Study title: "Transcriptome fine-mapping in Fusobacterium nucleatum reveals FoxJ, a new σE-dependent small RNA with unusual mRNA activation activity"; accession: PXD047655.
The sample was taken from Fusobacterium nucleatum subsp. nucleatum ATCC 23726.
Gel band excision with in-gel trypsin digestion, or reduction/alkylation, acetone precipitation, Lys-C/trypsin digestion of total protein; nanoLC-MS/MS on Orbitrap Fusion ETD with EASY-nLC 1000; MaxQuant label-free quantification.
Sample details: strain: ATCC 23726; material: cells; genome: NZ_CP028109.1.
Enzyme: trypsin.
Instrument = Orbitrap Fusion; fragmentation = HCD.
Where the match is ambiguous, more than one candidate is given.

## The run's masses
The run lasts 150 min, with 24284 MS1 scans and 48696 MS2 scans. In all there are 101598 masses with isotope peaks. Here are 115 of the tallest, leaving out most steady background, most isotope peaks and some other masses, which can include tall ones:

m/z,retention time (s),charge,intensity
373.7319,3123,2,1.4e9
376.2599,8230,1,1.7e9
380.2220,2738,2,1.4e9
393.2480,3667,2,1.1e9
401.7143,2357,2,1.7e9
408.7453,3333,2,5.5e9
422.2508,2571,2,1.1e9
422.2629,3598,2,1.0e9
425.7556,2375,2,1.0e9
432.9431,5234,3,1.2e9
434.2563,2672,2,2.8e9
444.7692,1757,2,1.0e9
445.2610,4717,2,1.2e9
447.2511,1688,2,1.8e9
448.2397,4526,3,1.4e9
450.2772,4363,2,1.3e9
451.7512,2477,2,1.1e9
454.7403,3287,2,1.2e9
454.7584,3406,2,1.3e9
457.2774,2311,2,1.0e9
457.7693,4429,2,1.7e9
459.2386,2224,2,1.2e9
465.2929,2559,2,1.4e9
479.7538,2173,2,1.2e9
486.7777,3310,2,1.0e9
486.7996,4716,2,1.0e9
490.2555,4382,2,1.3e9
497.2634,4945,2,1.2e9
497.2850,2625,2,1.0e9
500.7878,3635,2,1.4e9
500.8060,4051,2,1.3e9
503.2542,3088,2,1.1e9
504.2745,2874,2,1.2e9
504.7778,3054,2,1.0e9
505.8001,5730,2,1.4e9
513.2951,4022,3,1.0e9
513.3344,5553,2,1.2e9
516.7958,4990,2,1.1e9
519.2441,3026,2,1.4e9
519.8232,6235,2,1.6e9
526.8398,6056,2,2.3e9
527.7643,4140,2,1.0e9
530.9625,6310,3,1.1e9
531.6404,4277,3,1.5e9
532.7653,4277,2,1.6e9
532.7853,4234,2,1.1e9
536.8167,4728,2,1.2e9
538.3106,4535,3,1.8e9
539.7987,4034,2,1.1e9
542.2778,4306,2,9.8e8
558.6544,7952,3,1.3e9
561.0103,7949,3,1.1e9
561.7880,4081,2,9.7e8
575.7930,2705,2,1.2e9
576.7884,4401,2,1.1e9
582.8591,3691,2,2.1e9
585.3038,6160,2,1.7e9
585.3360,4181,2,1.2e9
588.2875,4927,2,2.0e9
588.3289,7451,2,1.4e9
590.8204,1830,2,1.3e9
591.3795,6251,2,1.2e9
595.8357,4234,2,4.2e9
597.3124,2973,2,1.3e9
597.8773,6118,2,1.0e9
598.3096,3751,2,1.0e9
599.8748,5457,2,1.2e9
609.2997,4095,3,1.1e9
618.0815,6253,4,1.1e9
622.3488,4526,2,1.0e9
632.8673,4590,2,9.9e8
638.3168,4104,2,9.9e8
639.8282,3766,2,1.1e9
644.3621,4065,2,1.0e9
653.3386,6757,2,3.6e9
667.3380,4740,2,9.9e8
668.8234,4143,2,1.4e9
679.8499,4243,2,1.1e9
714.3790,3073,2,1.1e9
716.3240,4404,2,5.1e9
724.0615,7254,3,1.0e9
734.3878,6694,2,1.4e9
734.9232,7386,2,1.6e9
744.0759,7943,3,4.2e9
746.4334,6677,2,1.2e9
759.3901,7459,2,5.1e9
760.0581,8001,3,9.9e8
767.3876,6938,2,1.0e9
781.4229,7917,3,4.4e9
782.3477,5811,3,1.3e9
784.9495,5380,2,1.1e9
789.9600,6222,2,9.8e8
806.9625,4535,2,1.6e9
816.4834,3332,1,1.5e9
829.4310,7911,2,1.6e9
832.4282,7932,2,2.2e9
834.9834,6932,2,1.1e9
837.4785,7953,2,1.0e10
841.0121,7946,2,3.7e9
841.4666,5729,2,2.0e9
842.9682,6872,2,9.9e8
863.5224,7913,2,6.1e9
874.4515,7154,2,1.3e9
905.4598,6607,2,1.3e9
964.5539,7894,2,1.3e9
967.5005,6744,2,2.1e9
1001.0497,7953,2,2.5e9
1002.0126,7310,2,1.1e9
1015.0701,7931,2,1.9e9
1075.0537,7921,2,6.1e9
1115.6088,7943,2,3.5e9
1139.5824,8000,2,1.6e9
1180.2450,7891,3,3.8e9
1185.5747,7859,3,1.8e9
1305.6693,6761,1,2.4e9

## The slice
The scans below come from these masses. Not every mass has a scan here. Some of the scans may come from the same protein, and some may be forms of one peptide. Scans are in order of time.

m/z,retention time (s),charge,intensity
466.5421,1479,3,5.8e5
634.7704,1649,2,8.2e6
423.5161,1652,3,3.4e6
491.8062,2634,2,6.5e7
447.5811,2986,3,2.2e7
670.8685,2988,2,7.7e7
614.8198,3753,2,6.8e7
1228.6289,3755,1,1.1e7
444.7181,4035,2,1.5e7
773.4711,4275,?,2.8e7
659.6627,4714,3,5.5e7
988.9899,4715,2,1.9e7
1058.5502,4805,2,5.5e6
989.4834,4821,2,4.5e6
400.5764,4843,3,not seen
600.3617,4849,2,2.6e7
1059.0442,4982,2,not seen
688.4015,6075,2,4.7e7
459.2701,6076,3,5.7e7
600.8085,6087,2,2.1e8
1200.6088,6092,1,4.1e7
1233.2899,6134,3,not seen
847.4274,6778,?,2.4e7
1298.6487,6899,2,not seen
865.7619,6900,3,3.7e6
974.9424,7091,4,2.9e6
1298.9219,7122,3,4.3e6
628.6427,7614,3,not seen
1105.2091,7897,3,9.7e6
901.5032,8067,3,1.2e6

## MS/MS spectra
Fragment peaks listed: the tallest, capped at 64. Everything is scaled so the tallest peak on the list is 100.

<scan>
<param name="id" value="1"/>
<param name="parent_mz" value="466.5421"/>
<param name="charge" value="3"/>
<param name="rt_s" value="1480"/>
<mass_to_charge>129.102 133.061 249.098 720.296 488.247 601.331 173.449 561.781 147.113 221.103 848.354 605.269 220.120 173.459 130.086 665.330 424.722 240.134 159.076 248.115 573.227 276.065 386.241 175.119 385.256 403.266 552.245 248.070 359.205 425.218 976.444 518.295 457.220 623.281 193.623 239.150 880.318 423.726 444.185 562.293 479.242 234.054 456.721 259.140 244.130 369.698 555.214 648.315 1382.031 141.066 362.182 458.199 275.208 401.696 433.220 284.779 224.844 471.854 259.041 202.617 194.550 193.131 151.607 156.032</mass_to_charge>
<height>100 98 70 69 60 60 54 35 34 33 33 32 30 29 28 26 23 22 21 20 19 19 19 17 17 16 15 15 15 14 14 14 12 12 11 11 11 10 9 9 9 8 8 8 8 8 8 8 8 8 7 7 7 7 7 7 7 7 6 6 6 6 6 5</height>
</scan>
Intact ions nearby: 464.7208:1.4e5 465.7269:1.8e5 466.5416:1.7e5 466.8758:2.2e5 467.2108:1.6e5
Best hit: DC(cam)FERGDN(deam)QKK - confident, 99%
Fragment assignments: 147.11 y1; 275.21 y2; 403.27 y3; 518.30 y4; 423.73 y7²⁺; 488.25 y8²⁺; 561.78 y9²⁺; 276.07 b2; 880.32 b7; 129.10 y1-H2O; 130.09 y1-NH3; 385.26 y3-H2O; 386.24 y3-NH3; 193.62 y3-NH3²⁺; 479.24 y8-H2O²⁺; 248.07 a2; 433.22 internal FER; 444.19 internal RGDN(deam); 458.20 internal ERGD

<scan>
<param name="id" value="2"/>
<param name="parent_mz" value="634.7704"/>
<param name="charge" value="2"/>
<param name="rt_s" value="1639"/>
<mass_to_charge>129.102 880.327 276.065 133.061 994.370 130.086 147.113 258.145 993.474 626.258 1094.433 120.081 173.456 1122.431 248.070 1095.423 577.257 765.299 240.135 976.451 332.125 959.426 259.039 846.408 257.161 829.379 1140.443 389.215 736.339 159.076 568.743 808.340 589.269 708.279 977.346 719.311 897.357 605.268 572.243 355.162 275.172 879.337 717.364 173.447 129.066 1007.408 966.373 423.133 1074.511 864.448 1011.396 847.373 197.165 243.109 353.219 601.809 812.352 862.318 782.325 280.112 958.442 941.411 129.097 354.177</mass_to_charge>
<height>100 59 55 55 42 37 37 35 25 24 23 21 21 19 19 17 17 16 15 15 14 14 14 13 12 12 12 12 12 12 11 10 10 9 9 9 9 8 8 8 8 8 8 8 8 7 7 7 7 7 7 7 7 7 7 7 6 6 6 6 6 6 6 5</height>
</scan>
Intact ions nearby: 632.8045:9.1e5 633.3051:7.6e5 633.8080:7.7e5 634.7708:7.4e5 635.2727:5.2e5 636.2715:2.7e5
Against scan 1, the neutral mass is about 129.08 Da lighter. Shared peaks include that scan's b2, b7 and y1. Shifted by that mass: that scan's y4 to 389.22 (y3 here).
Best hit: DC(cam)FERGDNQK - confident, 99%
Fragment assignments: 147.11 y1; 275.17 y2; 389.22 y3; 717.36 y6; 846.41 y7; 993.47 y8; 577.26 y9²⁺; 276.07 b2; 423.13 b3; 708.28 b5; 765.30 b6; 880.33 b7; 994.37 b8; 1122.43 b9; 129.10 y1-H2O; 130.09 y1-NH3; 257.16 y2-H2O; 258.15 y2-NH3; 829.38 y7-NH3; 976.45 y8-NH3; 568.74 y9-NH3²⁺; 862.32 b7-H2O; 977.35 b8-NH3; 248.07 a2; 966.37 a8; 1094.43 a9; 626.26 precursor-NH3²⁺; 243.11 internal NQ; 120.08 F immonium

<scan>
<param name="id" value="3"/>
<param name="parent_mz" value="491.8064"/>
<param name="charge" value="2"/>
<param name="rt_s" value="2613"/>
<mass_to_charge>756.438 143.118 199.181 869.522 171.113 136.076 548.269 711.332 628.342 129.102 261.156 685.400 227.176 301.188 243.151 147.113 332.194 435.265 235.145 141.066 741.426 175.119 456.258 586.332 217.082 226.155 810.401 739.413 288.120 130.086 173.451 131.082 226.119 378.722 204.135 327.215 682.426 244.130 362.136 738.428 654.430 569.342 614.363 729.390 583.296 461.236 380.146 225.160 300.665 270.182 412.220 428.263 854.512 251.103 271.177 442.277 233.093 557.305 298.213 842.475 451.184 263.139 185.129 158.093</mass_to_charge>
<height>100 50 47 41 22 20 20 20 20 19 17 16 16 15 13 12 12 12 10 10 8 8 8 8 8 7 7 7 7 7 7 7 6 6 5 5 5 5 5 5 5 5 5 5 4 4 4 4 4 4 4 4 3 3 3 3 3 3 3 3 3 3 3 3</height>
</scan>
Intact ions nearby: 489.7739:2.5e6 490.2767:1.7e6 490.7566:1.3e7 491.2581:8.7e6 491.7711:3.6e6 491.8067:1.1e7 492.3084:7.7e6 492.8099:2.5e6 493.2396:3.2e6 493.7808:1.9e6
Best hit: ILAVREPGK - confident, 99%
Fragment assignments: 147.11 y1; 204.14 y2; 301.19 y3; 586.33 y5; 685.40 y6; 756.44 y7; 378.72 y7²⁺; 869.52 y8; 435.27 y8²⁺; 227.18 b2; 298.21 b3; 682.43 b6; 129.10 y1-H2O; 130.09 y1-NH3; 412.22 y4-H2O; 738.43 y7-H2O; 739.41 y7-NH3; 199.18 a2; 654.43 a6; 185.13 internal LA; 327.22 internal AVR; 456.26 internal AVRE
Likely co-fragmented peptide: GLVYSEANK (2+, m/z 490.76): 171.11 b2; 261.16 y2; 270.18 b3; 332.19 y3; 461.24 y4; 548.27 y5; 711.33 y6; 810.40 y7

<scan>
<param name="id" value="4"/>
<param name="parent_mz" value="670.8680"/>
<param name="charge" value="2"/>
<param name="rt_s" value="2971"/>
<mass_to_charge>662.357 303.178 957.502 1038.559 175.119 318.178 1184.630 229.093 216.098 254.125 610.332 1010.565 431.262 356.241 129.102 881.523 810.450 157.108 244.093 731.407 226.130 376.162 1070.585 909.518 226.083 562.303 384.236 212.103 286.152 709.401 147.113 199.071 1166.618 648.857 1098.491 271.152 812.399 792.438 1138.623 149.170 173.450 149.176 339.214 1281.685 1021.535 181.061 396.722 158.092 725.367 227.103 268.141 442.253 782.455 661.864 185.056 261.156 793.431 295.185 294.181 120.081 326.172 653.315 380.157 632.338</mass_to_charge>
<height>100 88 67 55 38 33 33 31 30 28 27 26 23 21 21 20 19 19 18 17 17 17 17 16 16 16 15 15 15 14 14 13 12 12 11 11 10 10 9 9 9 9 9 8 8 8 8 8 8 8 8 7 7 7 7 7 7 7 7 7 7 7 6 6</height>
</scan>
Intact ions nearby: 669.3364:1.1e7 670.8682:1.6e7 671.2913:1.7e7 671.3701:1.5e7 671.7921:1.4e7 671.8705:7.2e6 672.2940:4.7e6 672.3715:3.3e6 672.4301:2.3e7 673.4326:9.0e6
Best hit: RNIPEVTVEQR - confident, 99%
Fragment assignments: 175.12 y1; 303.18 y2; 632.34 y5; 731.41 y6; 957.50 y8; 1070.59 y9; 1184.63 y10; 271.15 b2; 384.24 b3; 610.33 b5; 709.40 b6; 810.45 b7; 909.52 b8; 1038.56 b9; 1166.62 b10; 157.11 y1-H2O; 158.09 y1-NH3; 286.15 y2-NH3; 254.13 b2-NH3; 792.44 b7-H2O; 396.72 b7-H2O²⁺; 1021.54 b9-NH3; 356.24 a3; 782.46 a7; 881.52 a8; 1010.57 a9; 1138.62 a10; 661.86 precursor-H2O²⁺; 662.36 precursor-NH3²⁺; 227.10 internal PE; 326.17 internal PEV

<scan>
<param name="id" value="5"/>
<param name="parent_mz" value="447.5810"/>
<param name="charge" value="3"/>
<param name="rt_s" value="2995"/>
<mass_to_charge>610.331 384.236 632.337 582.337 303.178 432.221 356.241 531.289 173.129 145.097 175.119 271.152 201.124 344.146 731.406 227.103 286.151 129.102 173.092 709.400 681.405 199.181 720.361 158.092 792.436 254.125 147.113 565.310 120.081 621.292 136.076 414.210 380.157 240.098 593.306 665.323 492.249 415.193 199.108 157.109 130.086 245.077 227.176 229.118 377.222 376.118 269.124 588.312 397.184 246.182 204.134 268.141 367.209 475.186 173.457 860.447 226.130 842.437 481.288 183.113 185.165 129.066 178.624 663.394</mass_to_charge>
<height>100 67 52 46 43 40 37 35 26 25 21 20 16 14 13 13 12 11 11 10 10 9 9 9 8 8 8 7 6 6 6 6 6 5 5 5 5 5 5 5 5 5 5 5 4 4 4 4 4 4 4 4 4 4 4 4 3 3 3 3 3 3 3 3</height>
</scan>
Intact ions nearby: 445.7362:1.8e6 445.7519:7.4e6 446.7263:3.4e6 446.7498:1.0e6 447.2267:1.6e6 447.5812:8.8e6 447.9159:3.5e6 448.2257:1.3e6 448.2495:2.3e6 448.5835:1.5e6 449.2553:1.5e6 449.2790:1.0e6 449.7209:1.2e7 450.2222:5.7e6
The same neutral mass as scan 4, at another charge and at about the same time. Recurring here: that scan's b2, b3, b5, b6, y1, y2, y5 and y6.
Best hit: RNIPEVTVEQR - confident, 99%
Fragment assignments: 175.12 y1; 303.18 y2; 432.22 y3; 531.29 y4; 632.34 y5; 731.41 y6; 860.45 y7; 271.15 b2; 384.24 b3; 481.29 b4; 610.33 b5; 709.40 b6; 157.11 y1-H2O; 158.09 y1-NH3; 286.15 y2-NH3; 414.21 y3-H2O; 415.19 y3-NH3; 842.44 y7-H2O; 254.13 b2-NH3; 367.21 b3-NH3; 593.31 b5-NH3; 792.44 b7-H2O; 356.24 a3; 582.34 a5; 681.41 a6; 173.13 internal VT-CO; 183.11 internal VT-H2O; 199.11 internal PE-CO; 201.12 internal VT; 227.10 internal PE; 229.12 internal EV
Likely co-fragmented peptide: TAVEDMVK (2+, m/z 446.73): 147.11 y1; 173.09 b2; 246.18 y2; 377.22 y3; 492.25 y4; 621.29 y5; 720.36 y6

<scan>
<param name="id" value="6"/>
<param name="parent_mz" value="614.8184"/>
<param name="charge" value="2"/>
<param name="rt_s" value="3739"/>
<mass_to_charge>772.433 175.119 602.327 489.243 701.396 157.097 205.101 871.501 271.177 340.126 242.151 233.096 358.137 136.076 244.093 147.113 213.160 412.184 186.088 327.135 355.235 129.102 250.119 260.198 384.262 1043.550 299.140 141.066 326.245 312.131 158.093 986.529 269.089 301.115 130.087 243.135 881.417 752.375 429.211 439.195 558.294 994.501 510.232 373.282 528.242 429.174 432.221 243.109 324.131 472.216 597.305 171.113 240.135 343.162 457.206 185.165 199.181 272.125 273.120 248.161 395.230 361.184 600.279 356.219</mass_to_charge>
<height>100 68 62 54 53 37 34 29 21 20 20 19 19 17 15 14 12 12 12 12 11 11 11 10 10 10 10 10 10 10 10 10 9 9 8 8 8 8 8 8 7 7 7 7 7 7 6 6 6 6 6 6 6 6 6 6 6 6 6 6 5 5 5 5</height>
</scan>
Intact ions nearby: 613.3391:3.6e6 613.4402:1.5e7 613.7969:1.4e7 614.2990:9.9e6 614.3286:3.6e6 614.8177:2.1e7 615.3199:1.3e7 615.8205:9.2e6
Best hit: GGAGDVAVLGAADR - confident, 99%
Fragment assignments: 175.12 y1; 361.18 y3; 432.22 y4; 489.24 y5; 602.33 y6; 701.40 y7; 772.43 y8; 871.50 y9; 986.53 y10; 1043.55 y11; 186.09 b3; 243.11 b4; 358.14 b5; 457.21 b6; 528.24 b7; 273.12 y2-NH3; 472.22 y5-NH3; 340.13 b5-H2O; 439.20 b6-H2O; 510.23 b7-H2O; 158.09 a3; 429.21 a6; 171.11 internal VA; 185.17 internal VL-CO; 213.16 internal VL; 242.15 internal LGA; 244.09 internal AGD; 272.13 internal GDV; 301.12 internal GAGD; 343.16 internal AGDV
Likely co-fragmented peptide: TMLEGHYFTK (2+, m/z 613.80): 147.11 y1; 233.10 b2; 248.16 y2; 395.23 y3; 558.29 y4; 752.38 y6; 881.42 y7; 994.50 y8

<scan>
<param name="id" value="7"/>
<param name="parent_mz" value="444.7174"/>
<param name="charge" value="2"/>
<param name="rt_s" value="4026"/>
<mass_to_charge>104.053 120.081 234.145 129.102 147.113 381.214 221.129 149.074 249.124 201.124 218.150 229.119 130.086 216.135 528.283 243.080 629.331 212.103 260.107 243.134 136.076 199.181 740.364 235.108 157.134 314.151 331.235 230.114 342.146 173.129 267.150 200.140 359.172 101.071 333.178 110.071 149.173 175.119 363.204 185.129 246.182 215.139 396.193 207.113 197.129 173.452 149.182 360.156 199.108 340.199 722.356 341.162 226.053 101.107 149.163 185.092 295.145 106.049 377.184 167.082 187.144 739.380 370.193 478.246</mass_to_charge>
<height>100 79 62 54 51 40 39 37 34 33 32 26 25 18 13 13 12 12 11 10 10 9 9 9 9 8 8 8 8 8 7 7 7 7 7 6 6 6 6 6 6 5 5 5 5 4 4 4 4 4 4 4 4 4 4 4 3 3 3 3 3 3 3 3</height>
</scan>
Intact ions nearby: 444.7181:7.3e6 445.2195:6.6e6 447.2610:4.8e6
Best hit: MQTFFSK - confident, 99%
Fragment assignments: 147.11 y1; 234.15 y2; 381.21 y3; 528.28 y4; 629.33 y5; 260.11 b2; 129.10 y1-H2O; 130.09 y1-NH3; 216.14 y2-H2O; 363.20 y3-H2O; 739.38 y6-H2O; 740.36 y6-NH3; 370.19 y6-H2O²⁺; 243.08 b2-NH3; 207.11 internal FS-CO; 212.10 internal QT-H2O; 221.13 internal TF-CO; 230.11 internal QT; 235.11 internal FS; 249.12 internal TF; 267.15 internal FF-CO; 295.15 internal FF; 359.17 internal QTF-H2O; 377.18 internal QTF; 396.19 internal TFF; 101.07 Q immonium; 101.11 K immonium; 104.05 M immonium; 120.08 F immonium

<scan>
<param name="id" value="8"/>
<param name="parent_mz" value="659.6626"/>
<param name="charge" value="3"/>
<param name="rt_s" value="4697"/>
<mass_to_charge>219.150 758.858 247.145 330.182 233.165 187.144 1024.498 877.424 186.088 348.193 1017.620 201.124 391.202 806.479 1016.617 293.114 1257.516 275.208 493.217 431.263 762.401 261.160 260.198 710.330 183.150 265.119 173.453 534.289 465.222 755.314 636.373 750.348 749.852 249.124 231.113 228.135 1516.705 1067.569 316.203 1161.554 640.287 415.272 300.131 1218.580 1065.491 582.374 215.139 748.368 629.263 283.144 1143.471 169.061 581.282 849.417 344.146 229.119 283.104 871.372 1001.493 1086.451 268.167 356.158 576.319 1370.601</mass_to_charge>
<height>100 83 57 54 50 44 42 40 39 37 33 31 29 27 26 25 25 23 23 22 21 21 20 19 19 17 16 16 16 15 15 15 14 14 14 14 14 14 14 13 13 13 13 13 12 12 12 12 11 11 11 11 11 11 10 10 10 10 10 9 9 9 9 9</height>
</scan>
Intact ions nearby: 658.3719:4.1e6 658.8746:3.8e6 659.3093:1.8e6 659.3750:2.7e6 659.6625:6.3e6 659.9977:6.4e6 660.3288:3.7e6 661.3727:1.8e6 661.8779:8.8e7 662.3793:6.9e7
Best hit: VFTIPSNGHFDTTEGNIK - confident, 99%
Fragment assignments: 260.20 y2; 431.26 y4; 762.40 y7; 877.42 y8; 1024.50 y9; 1161.55 y10; 581.28 y10²⁺; 1218.58 y11; 710.33 y13²⁺; 1516.71 y14; 758.86 y14²⁺; 247.15 b2; 348.19 b3; 749.85 y14-H2O²⁺; 750.35 y14-NH3²⁺; 330.18 b3-H2O; 219.15 a2; 187.14 internal TI-CO; 215.14 internal TI; 228.14 internal NI; 231.11 internal FT-H2O; 249.12 internal FT; 356.16 internal PSNG; 493.22 internal PSNGH; 640.29 internal PSNGHF

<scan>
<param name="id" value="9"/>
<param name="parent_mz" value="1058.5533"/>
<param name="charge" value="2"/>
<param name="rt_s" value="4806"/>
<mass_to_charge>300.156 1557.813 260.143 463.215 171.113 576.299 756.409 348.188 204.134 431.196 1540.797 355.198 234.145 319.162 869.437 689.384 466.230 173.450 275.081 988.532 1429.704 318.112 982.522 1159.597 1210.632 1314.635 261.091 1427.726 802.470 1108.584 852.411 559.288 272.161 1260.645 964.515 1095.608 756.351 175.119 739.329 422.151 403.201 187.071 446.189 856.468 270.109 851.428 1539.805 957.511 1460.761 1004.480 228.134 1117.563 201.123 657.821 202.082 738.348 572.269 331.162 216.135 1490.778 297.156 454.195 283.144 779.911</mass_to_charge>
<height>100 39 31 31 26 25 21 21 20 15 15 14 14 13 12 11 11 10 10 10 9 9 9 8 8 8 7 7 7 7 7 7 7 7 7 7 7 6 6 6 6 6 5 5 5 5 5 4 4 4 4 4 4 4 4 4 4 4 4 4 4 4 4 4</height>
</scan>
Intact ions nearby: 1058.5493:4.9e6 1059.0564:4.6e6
Best hit: LGEMKPSLTGNGELIIDNSK - confident, 99%
Fragment assignments: 234.15 y2; 348.19 y3; 463.22 y4; 576.30 y5; 689.38 y6; 802.47 y7; 988.53 y9; 1159.60 y11; 1260.65 y12; 1460.76 y14; 1557.81 y15; 171.11 b2; 300.16 b3; 431.20 b4; 559.29 b5; 856.47 b8; 957.51 b9; 1314.64 b13; 657.82 b13²⁺; 1427.73 b14; 1540.80 b15; 216.14 y2-H2O; 331.16 y3-NH3; 446.19 y4-NH3; 1539.81 y15-H2O; 272.16 a3; 403.20 a4; 187.07 internal GE; 201.12 internal SL; 202.08 internal NS; 260.14 internal MK; 261.09 internal EM; 318.11 internal GEM

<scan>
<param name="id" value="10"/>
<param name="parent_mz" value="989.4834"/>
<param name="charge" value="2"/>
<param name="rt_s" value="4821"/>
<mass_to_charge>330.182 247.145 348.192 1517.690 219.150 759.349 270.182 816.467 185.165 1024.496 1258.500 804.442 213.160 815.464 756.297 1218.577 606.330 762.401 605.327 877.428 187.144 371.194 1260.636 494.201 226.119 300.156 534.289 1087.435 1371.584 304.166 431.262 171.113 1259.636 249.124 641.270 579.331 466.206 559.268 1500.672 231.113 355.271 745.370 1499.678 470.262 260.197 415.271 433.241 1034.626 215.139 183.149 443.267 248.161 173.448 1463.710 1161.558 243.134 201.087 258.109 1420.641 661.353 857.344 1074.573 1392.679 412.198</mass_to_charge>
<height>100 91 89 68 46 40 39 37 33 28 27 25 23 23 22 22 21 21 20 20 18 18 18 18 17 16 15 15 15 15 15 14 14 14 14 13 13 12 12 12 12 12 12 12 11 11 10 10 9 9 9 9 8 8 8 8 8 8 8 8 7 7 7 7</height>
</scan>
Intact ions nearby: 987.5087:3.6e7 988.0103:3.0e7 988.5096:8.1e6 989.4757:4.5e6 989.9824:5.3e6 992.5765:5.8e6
Compared with scan 8, this peptide measures about 0.99 Da heavier. Recurring here: scan 8's b3, y2, y4, y7, y8, y9, y10 and y11. Shifted by that mass, divided by the ion's charge: that scan's y14 to 1517.69, y14²⁺ to 759.35.
Best hit: VFTIPSN(deam)GHFDTTEGNIK - fairly confident, 95%
Fragment assignments: 260.20 y2; 431.26 y4; 661.35 y6; 762.40 y7; 877.43 y8; 1024.50 y9; 1161.56 y10; 1218.58 y11; 1420.64 y13; 1517.69 y14; 759.35 y14²⁺; 247.15 b2; 348.19 b3; 745.37 y7-NH3; 1499.68 y14-H2O; 1500.67 y14-NH3; 330.18 b3-H2O; 443.27 b4-H2O; 219.15 a2; 187.14 internal TI-CO; 215.14 internal TI; 231.11 internal FT-H2O; 249.12 internal FT; 494.20 internal PSN(deam)GH; 641.27 internal PSN(deam)GHF

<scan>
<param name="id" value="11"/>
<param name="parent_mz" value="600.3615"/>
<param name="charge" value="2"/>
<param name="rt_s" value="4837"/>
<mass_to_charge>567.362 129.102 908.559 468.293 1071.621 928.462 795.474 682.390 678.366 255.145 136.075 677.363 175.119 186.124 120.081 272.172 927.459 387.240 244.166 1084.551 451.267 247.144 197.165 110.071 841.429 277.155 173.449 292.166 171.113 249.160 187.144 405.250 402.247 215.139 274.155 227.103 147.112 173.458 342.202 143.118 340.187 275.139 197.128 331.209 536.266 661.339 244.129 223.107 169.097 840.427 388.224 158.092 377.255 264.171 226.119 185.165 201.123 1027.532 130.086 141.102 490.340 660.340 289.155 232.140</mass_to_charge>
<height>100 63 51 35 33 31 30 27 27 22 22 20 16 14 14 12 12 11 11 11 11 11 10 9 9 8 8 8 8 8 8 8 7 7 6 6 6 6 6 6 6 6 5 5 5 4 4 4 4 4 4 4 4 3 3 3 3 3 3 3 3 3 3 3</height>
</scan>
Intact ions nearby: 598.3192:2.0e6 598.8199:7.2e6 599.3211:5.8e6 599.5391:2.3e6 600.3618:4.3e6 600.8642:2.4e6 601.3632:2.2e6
Best hit: KYLLDVPVPR - confident, 99%
Fragment assignments: 175.12 y1; 272.17 y2; 468.29 y4; 567.36 y5; 682.39 y6; 795.47 y7; 908.56 y8; 1071.62 y9; 292.17 b2; 405.25 b3; 158.09 y1-NH3; 255.15 y2-NH3; 451.27 y4-NH3; 274.16 b2-H2O; 275.14 b2-NH3; 387.24 b3-H2O; 388.22 b3-NH3; 264.17 a2; 377.26 a3; 197.13 internal VP; 249.16 internal YL-CO; 277.16 internal YL; 342.20 internal LLD; 136.08 Y immonium

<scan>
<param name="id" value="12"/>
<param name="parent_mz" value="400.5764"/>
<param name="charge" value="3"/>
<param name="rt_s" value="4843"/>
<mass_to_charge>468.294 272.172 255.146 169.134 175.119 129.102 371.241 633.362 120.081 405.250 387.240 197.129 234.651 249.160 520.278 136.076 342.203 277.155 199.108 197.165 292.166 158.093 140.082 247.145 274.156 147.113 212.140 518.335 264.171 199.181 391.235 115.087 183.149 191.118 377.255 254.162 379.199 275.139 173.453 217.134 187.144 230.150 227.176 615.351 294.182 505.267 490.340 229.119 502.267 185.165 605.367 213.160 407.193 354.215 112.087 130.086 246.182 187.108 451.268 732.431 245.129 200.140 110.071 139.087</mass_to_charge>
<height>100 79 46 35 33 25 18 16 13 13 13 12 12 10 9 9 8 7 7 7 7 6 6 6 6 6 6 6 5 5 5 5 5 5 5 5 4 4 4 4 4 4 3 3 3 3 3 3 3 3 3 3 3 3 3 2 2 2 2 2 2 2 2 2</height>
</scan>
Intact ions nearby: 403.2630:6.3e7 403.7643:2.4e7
The same neutral mass as scan 11, in a different charge state and at about the same time. The peaks in common include that scan's b2, b3, y1, y2 and y4.
Best hit: KYLLDVPVPR - confident, 99%
Fragment assignments: 175.12 y1; 272.17 y2; 371.24 y3; 468.29 y4; 234.65 y4²⁺; 292.17 b2; 405.25 b3; 518.34 b4; 633.36 b5; 732.43 b6; 158.09 y1-NH3; 254.16 y2-H2O; 255.15 y2-NH3; 354.22 y3-NH3; 451.27 y4-NH3; 274.16 b2-H2O; 275.14 b2-NH3; 387.24 b3-H2O; 615.35 b5-H2O; 264.17 a2; 377.26 a3; 490.34 a4; 605.37 a5; 169.13 internal VP-CO; 197.13 internal VP; 199.18 internal LL-CO; 227.18 internal LL; 229.12 internal LD; 249.16 internal YL-CO; 277.16 internal YL; 294.18 internal PVP; 342.20 internal LLD; 505.27 internal YLLD; 112.09 R-NH3 immonium; 136.08 Y immonium

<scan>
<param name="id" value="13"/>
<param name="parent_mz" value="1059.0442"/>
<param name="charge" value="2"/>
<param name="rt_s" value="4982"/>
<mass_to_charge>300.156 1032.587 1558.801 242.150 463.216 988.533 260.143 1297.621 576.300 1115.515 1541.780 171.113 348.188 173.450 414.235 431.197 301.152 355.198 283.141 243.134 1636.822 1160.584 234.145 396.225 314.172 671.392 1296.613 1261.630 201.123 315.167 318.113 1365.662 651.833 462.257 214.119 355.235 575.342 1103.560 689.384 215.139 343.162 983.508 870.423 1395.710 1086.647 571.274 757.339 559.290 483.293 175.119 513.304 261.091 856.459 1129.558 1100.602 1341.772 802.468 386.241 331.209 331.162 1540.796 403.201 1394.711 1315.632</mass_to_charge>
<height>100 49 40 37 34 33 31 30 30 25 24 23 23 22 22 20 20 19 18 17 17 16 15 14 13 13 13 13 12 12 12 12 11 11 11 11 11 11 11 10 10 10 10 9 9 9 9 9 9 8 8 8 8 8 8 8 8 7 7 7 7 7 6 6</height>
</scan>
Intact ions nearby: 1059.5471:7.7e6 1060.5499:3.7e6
Against scan 9, this peptide measures about 0.98 Da heavier. The peaks in common include scan 9's b8, y2, y3, y4, y5, y6, y7 and y9. Moved by the same mass: scan 9's b13 to 1315.63, b15 to 1541.78, y11 to 1160.58, y12 to 1261.63, y15 to 1558.80.
Best hit: LGEMKPSLTGN(deam)GELIIDNSK - confident, 99%
Fragment assignments: 234.15 y2; 348.19 y3; 463.22 y4; 576.30 y5; 689.38 y6; 802.47 y7; 988.53 y9; 1103.56 y10; 1160.58 y11; 1261.63 y12; 1558.80 y15; 171.11 b2; 300.16 b3; 431.20 b4; 559.29 b5; 856.46 b8; 1129.56 b11; 1315.63 b13; 1541.78 b15; 331.16 y3-NH3; 1540.80 y15-H2O; 1297.62 b13-H2O; 403.20 a4; 201.12 internal SL; 215.14 internal LT; 243.13 internal EL; 260.14 internal MK; 261.09 internal EM; 318.11 internal GEM; 343.16 internal IDN; 571.27 internal PSLTGN(deam)

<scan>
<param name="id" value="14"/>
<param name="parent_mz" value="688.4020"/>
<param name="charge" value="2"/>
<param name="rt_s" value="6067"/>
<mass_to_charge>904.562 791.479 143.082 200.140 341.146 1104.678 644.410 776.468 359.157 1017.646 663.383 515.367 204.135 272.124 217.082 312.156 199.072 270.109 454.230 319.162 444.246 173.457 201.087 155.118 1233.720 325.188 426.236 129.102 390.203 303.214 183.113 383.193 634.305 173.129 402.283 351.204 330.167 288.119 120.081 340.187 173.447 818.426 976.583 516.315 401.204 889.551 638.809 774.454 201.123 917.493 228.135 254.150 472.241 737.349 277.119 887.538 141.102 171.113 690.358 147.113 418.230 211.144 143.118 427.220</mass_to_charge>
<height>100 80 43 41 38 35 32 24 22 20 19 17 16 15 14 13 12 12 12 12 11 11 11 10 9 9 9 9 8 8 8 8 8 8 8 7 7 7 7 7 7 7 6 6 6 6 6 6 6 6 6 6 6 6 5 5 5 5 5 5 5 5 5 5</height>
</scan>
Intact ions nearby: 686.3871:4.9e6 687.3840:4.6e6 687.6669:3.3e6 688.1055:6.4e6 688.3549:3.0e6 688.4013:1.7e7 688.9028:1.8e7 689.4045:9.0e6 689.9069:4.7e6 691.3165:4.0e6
Best hit: AAESILFEIVRK - confident, 99%
Fragment assignments: 147.11 y1; 303.21 y2; 402.28 y3; 515.37 y4; 644.41 y5; 791.48 y6; 904.56 y7; 1017.65 y8; 1104.68 y9; 1233.72 y10; 143.08 b2; 272.12 b3; 359.16 b4; 472.24 b5; 129.10 y1-H2O; 774.45 y6-NH3; 887.54 y7-NH3; 341.15 b4-H2O; 454.23 b5-H2O; 444.25 a5; 173.13 internal SI-CO; 183.11 internal SI-H2O; 199.07 internal ES-H2O; 201.09 internal AE; 201.12 internal SI; 217.08 internal ES; 270.11 internal AES-H2O; 277.12 internal FE; 288.12 internal AES; 312.16 internal ESI-H2O; 330.17 internal ESI; 390.20 internal LFE; 401.20 internal AESI; 120.08 F immonium

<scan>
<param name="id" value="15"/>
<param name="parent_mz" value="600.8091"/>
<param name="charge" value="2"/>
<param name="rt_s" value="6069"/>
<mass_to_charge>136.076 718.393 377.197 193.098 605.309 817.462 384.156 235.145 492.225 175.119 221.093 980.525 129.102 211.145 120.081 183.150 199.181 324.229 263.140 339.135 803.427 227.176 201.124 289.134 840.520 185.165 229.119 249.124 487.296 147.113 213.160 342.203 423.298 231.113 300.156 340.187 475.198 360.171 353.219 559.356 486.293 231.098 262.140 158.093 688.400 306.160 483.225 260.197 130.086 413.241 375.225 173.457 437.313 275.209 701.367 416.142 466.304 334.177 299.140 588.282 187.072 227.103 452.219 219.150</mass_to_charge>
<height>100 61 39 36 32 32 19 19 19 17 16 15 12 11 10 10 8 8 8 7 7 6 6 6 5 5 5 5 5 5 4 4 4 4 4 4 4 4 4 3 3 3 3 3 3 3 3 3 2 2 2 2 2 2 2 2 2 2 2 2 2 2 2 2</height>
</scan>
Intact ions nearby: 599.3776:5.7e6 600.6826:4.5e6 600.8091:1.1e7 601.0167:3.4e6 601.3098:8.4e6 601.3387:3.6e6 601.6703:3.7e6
Best hit: GYYVLLDAMR - confident, 99%
Fragment assignments: 175.12 y1; 306.16 y2; 377.20 y3; 492.23 y4; 605.31 y5; 718.39 y6; 817.46 y7; 980.53 y8; 221.09 b2; 384.16 b3; 483.23 b4; 158.09 y1-NH3; 289.13 y2-NH3; 360.17 y3-NH3; 475.20 y4-NH3; 588.28 y5-NH3; 701.37 y6-NH3; 193.10 a2; 185.17 internal VL-CO; 187.07 internal DA; 199.18 internal LL-CO; 201.12 internal LD-CO; 213.16 internal VL; 227.18 internal LL; 229.12 internal LD; 235.15 internal YV-CO; 263.14 internal YV; 300.16 internal LDA; 342.20 internal LLD; 413.24 internal LLDA; 136.08 Y immonium

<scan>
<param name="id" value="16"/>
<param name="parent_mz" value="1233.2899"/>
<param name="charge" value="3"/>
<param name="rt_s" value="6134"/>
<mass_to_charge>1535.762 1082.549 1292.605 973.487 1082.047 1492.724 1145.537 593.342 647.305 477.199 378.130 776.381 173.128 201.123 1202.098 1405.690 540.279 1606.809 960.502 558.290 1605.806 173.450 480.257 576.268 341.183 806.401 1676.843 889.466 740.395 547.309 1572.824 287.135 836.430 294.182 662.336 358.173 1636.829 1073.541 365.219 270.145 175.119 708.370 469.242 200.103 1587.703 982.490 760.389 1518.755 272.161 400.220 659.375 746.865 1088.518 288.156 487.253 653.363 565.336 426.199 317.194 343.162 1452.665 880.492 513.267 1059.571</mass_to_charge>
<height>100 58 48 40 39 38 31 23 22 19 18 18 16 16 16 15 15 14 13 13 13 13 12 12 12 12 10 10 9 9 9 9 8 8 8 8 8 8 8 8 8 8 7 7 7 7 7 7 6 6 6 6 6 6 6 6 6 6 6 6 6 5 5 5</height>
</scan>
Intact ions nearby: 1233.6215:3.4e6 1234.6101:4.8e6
Best hit: no reliable match

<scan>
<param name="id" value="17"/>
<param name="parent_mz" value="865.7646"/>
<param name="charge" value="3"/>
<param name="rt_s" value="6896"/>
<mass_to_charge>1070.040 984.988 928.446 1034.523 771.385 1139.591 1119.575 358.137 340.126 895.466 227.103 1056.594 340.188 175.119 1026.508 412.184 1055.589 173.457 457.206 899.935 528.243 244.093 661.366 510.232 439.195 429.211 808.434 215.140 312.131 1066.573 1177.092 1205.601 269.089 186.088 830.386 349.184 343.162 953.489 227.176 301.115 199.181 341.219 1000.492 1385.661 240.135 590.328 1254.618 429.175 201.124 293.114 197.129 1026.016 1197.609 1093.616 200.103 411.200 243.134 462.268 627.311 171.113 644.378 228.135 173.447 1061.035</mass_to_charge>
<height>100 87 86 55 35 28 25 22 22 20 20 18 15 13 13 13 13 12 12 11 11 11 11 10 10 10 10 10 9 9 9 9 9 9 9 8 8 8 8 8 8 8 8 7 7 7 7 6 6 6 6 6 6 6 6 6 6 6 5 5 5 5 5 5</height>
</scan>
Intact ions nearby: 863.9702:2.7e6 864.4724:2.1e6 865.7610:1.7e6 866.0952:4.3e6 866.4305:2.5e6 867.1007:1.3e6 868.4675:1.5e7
Against scan 6, the neutral mass is about 1366.65 Da heavier. Recurring here: that scan's b3, b5, b6, b7 and y1.
Best hit: GGAGDVAVLGAADRMDLMSFAQISSR - confident, 99%
Fragment assignments: 175.12 y1; 349.18 y3; 462.27 y4; 590.33 y5; 661.37 y6; 808.43 y7; 895.47 y8; 1026.51 y9; 1139.59 y10; 1254.62 y11; 1385.66 y12; 771.39 y13²⁺; 899.94 y16²⁺; 928.45 y17²⁺; 984.99 y18²⁺; 1034.52 y19²⁺; 1070.04 y20²⁺; 1119.58 y21²⁺; 1177.09 y22²⁺; 1205.60 y23²⁺; 186.09 b3; 358.14 b5; 457.21 b6; 528.24 b7; 627.31 b8; 1026.02 y19-NH3²⁺; 1061.04 y20-H2O²⁺; 340.13 b5-H2O; 439.20 b6-H2O; 510.23 b7-H2O; 429.21 a6; 171.11 internal VA; 200.10 internal AQ; 201.12 internal IS; 244.09 internal AGD; 301.12 internal GAGD; 341.22 internal AVLG; 343.16 internal AGDV

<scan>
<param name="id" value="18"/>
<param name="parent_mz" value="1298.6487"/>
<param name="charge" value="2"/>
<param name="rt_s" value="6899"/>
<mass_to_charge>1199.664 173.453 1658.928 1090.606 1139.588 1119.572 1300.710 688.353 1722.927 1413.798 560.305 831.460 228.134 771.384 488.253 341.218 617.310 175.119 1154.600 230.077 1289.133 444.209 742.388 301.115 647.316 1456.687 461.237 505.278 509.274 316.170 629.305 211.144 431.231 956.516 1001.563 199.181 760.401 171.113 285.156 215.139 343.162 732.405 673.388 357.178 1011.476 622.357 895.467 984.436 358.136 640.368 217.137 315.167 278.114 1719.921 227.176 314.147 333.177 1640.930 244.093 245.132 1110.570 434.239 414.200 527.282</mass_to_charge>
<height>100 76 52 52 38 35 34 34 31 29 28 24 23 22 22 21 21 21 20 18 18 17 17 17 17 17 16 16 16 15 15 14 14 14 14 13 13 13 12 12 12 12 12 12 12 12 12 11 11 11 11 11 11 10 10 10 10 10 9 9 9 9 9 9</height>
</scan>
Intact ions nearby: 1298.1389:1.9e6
Best hit: GGAGDVAVLGAADRMDLMSFAQISSR at M+1 - tentative, 60%
Fragment assignments: 175.12 y1; 895.47 y8; 1139.59 y10; 771.38 y13²⁺; 1119.57 y21²⁺; 358.14 b5; 1456.69 b16; 1110.57 y21-H2O²⁺; 1289.13 precursor-H2O²⁺

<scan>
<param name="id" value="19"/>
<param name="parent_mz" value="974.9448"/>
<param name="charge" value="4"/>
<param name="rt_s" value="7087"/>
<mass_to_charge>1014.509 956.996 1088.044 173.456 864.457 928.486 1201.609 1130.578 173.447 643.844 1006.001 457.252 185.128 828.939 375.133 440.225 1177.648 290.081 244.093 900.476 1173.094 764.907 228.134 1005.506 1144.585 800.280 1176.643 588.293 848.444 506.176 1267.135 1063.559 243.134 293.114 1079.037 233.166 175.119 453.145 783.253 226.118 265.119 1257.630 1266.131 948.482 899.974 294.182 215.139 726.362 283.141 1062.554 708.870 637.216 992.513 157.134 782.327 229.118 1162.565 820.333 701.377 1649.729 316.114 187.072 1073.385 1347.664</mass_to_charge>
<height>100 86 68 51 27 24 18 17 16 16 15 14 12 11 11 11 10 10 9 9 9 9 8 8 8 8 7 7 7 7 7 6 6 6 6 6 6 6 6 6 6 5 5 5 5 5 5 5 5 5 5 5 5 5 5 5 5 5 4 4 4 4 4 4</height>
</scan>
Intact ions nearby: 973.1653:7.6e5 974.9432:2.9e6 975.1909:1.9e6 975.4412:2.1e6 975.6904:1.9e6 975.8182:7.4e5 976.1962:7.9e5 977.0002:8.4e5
Best hit: MMNEMYLC(cam)EYEGGLFN(deam)GGAAQLERPNAFLMPQGR at M+1 - fairly confident, 90%
Fragment assignments: 175.12 y1; 457.25 y4; 588.29 y5; 701.38 y6; 848.44 y7; 1130.58 y10; 643.84 y11²⁺; 764.91 y13²⁺; 828.94 y14²⁺; 864.46 y15²⁺; 899.97 y16²⁺; 928.49 y17²⁺; 957.00 y18²⁺; 1014.51 y19²⁺; 1088.04 y20²⁺; 1144.59 y21²⁺; 1173.09 y22²⁺; 1201.61 y23²⁺; 1266.13 y24²⁺; 1347.66 y25²⁺; 506.18 b4; 637.22 b5; 800.28 b6; 1073.39 b8; 440.23 y4-NH3; 948.48 y18-NH3²⁺; 1005.51 y19-H2O²⁺; 1006.00 y19-NH3²⁺; 1079.04 y20-H2O²⁺; 783.25 b6-NH3; 187.07 internal EG; 215.14 internal LE-CO; 226.12 internal PQ; 228.13 internal GGL; 243.13 internal LE; 244.09 internal NE; 265.12 internal EY-CO; 283.14 internal PNA; 290.08 internal C(cam)E; 293.11 internal EY; 375.13 internal MNE; 453.15 internal C(cam)EY; 900.48 y16²⁺ iso1

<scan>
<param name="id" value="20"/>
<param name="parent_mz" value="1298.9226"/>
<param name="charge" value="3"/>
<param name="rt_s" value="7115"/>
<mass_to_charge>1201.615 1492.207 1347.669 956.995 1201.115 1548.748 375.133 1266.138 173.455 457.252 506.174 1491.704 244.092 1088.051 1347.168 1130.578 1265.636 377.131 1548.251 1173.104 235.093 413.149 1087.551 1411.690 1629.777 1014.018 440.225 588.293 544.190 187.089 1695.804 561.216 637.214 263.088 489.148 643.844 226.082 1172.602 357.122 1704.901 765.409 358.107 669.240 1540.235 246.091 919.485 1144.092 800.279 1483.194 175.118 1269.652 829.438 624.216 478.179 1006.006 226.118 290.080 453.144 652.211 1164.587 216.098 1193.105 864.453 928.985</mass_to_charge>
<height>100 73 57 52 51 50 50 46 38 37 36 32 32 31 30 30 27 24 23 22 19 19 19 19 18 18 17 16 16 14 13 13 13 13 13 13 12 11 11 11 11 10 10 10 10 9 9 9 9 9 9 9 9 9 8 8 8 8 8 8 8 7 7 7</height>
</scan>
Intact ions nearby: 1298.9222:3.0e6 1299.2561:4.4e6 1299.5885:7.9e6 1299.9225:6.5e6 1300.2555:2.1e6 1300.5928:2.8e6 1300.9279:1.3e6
Best hit: MMNEMYLC(cam)EYEGGLFNGGAAQLERPNAFLMPQGR - confident, 99%
Fragment assignments: 175.12 y1; 457.25 y4; 588.29 y5; 919.49 y8; 1130.58 y10; 643.84 y11²⁺; 864.45 y15²⁺; 957.00 y18²⁺; 1014.02 y19²⁺; 1087.55 y20²⁺; 1144.09 y21²⁺; 1172.60 y22²⁺; 1201.12 y23²⁺; 1265.64 y24²⁺; 1347.17 y25²⁺; 1411.69 y26²⁺; 1491.70 y27²⁺; 1548.25 y28²⁺; 1629.78 y29²⁺; 263.09 b2; 377.13 b3; 506.17 b4; 637.21 b5; 800.28 b6; 440.23 y4-NH3; 1269.65 y11-NH3; 1483.19 y27-NH3²⁺; 489.15 b4-NH3; 235.09 a2; 478.18 a4; 216.10 internal NE-CO; 226.08 internal NE-H2O; 226.12 internal PQ; 244.09 internal NE; 246.09 internal MN; 290.08 internal C(cam)E; 357.12 internal MNE-H2O; 375.13 internal MNE; 453.14 internal C(cam)EY; 1088.05 y20²⁺ iso1; 1173.10 y22²⁺ iso1; 1201.62 y23²⁺ iso1; 1266.14 y24²⁺ iso1; 1347.67 y25²⁺ iso1; 1492.21 y27²⁺ iso1; 1548.75 y28²⁺ iso1

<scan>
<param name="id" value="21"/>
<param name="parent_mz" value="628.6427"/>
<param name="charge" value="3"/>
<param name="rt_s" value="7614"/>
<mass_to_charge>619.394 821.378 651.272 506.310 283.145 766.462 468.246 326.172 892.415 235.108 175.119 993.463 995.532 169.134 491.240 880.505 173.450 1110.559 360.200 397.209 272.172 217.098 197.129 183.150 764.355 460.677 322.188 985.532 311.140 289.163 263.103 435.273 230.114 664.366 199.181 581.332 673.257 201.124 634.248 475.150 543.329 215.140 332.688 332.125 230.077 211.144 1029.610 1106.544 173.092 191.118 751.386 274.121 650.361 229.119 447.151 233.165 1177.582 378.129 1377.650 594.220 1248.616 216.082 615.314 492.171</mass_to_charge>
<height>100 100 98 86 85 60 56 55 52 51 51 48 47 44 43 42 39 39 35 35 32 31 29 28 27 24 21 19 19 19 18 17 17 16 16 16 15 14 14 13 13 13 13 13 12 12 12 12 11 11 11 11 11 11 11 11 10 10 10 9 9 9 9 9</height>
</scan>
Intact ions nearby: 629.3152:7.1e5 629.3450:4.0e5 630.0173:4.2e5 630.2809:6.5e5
Best hit: FYPVEAAITAGLC(cam)MANR - confident, 99%
Fragment assignments: 175.12 y1; 289.16 y2; 360.20 y3; 491.24 y4; 651.27 y5; 764.36 y6; 821.38 y7; 892.42 y8; 993.46 y9; 1106.54 y10; 1177.58 y11; 1248.62 y12; 311.14 b2; 634.25 y5-NH3; 283.15 a2; 230.11 internal TAG; 326.17 internal PVE; 397.21 internal PVEA; 468.25 internal PVEAA; 581.33 internal PVEAAI

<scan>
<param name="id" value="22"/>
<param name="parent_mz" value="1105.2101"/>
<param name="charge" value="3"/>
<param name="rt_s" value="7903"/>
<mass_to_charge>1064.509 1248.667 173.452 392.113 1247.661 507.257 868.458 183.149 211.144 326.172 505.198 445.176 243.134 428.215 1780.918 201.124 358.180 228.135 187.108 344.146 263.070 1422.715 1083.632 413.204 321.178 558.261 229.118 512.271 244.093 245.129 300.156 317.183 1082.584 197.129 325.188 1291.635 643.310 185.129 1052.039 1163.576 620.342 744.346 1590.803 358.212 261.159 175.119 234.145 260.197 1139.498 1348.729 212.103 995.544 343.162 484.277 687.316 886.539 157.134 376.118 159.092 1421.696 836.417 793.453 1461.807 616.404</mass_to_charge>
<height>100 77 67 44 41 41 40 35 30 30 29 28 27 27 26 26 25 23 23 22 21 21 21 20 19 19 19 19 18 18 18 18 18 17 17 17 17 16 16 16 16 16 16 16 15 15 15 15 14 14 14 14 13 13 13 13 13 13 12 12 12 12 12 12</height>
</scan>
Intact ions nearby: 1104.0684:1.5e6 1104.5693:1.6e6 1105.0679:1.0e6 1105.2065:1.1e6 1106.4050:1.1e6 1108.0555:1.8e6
Best hit: SPIDVMMNYVLPIM(ox)GGGTGAGAVPMSEIWSSK at M+2 - tentative, 50% / SPIDVMM(ox)NYVLPIMGGGTGAGAVPMSEIWSSK at M+2 - doubtful, 30%
The site of the modification is ambiguous.
Fragment assignments (first sequence): 234.15 y2; 321.18 y3; 507.26 y4; 620.34 y5; 836.42 y7; 1064.51 y9; 1163.58 y10; 1291.64 y12; 413.20 b4; 512.27 b5; 643.31 b6; 245.13 y4-H2O²⁺; 484.28 a5; 228.14 internal GAV; 325.19 internal GAVP; 326.17 internal PID; 358.18 internal PIM(ox); 445.18 internal PMSE; 558.26 internal PMSEI; 687.32 internal PIDVMM; 159.09 W immonium

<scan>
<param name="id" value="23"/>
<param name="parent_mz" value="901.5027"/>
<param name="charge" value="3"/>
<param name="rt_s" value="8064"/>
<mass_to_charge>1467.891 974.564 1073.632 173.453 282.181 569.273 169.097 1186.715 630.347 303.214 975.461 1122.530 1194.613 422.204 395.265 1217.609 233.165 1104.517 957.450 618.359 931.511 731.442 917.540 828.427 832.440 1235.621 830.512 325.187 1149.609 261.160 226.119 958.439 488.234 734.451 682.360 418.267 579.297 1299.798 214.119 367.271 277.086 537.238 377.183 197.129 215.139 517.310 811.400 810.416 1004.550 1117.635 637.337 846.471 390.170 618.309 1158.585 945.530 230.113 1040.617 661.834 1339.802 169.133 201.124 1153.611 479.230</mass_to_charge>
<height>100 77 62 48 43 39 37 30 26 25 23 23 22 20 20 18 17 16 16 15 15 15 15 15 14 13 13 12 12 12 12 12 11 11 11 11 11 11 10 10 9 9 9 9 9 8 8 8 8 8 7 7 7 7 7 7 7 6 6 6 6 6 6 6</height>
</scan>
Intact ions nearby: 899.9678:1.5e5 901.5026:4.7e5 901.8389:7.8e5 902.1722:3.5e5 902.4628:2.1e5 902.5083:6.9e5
Best hit: QPVNFLEM(ox)FIPALIVGSVLTVDRK - confident, 99%
Fragment assignments: 303.21 y2; 517.31 y4; 618.36 y5; 731.44 y6; 830.51 y7; 917.54 y8; 974.56 y9; 1073.63 y10; 1186.72 y11; 1299.80 y12; 1467.89 y14; 734.45 y14²⁺; 226.12 b2; 325.19 b3; 828.43 b7; 975.46 b8; 1122.53 b9; 1235.62 b10; 422.20 b4-NH3; 569.27 b5-NH3; 682.36 b6-NH3; 810.42 b7-H2O; 811.40 b7-NH3; 957.45 b8-H2O; 958.44 b8-NH3; 1104.52 b9-H2O; 1217.61 b10-H2O; 169.10 internal PA; 169.13 internal PV-CO; 197.13 internal PV; 201.12 internal TV; 214.12 internal VN; 215.14 internal LT; 233.17 internal FL-CO; 261.16 internal FL; 277.09 internal EM(ox); 282.18 internal IPA; 390.17 internal LEM(ox); 395.27 internal IPAL; 537.24 internal FLEM(ox)

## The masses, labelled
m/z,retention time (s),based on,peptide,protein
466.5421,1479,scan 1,DC(cam)FERGDN(deam)QKK,tnaA
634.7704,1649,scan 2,DC(cam)FERGDNQK,tnaA
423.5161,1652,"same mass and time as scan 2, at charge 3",DC(cam)FERGDNQK,tnaA
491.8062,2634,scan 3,ILAVREPGK,tnaA
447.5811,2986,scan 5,RNIPEVTVEQR,tnaA
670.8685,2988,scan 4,RNIPEVTVEQR,tnaA
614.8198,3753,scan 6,GGAGDVAVLGAADR,citS
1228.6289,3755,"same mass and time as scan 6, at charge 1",GGAGDVAVLGAADR,citS
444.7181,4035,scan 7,MQTFFSK,citS
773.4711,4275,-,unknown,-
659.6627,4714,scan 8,VFTIPSNGHFDTTEGNIK,tnaA
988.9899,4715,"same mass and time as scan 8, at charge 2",VFTIPSNGHFDTTEGNIK,tnaA
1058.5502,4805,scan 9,LGEMKPSLTGNGELIIDNSK,citS
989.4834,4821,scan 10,VFTIPSN(deam)GHFDTTEGNIK,tnaA
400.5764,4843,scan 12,KYLLDVPVPR,tnaA
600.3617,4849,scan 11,KYLLDVPVPR,tnaA
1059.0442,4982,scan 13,LGEMKPSLTGN(deam)GELIIDNSK,citS
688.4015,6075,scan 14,AAESILFEIVRK,tnaA
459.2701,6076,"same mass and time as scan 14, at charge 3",AAESILFEIVRK,tnaA
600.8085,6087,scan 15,GYYVLLDAMR,tnaA
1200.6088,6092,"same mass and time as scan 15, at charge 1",GYYVLLDAMR,tnaA
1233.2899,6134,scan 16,unknown,-
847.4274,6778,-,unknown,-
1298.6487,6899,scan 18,GGAGDVAVLGAADRMDLMSFAQISSR at M+1 (uncertain),"citS, if the peptide is right"
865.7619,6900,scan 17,GGAGDVAVLGAADRMDLMSFAQISSR,citS
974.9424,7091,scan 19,MMNEMYLC(cam)EYEGGLFN(deam)GGAAQLERPNAFLMPQGR at M+1,tnaA
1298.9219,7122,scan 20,MMNEMYLC(cam)EYEGGLFNGGAAQLERPNAFLMPQGR,tnaA
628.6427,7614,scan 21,FYPVEAAITAGLC(cam)MANR,citS
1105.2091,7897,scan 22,SPIDVMMNYVLPIM(ox)GGGTGAGAVPMSEIWSSK at M+2 (uncertain),"citS, if the peptide is right"
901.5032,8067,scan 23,QPVNFLEM(ox)FIPALIVGSVLTVDRK,citS

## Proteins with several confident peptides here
- Scans 1, 2, 3, 4, 5, 8, 10, 11, 12, 14, 15, 19 and 20: 9 peptides of Beta-eliminating lyase (tnaA, D5RF17). These scans cover residues 3-12, 19-29, 81-101 and 116-188 of its 545 residues.
- Scans 6, 7, 9, 13, 17, 21 and 23: 6 peptides of Bacterial sodium:citrate symporter (citS, D5RB20). These scans cover residues 119-142, 240-259, 336-342 and 393-435 of its 454 residues. Scans 18 and 22 may belong here too.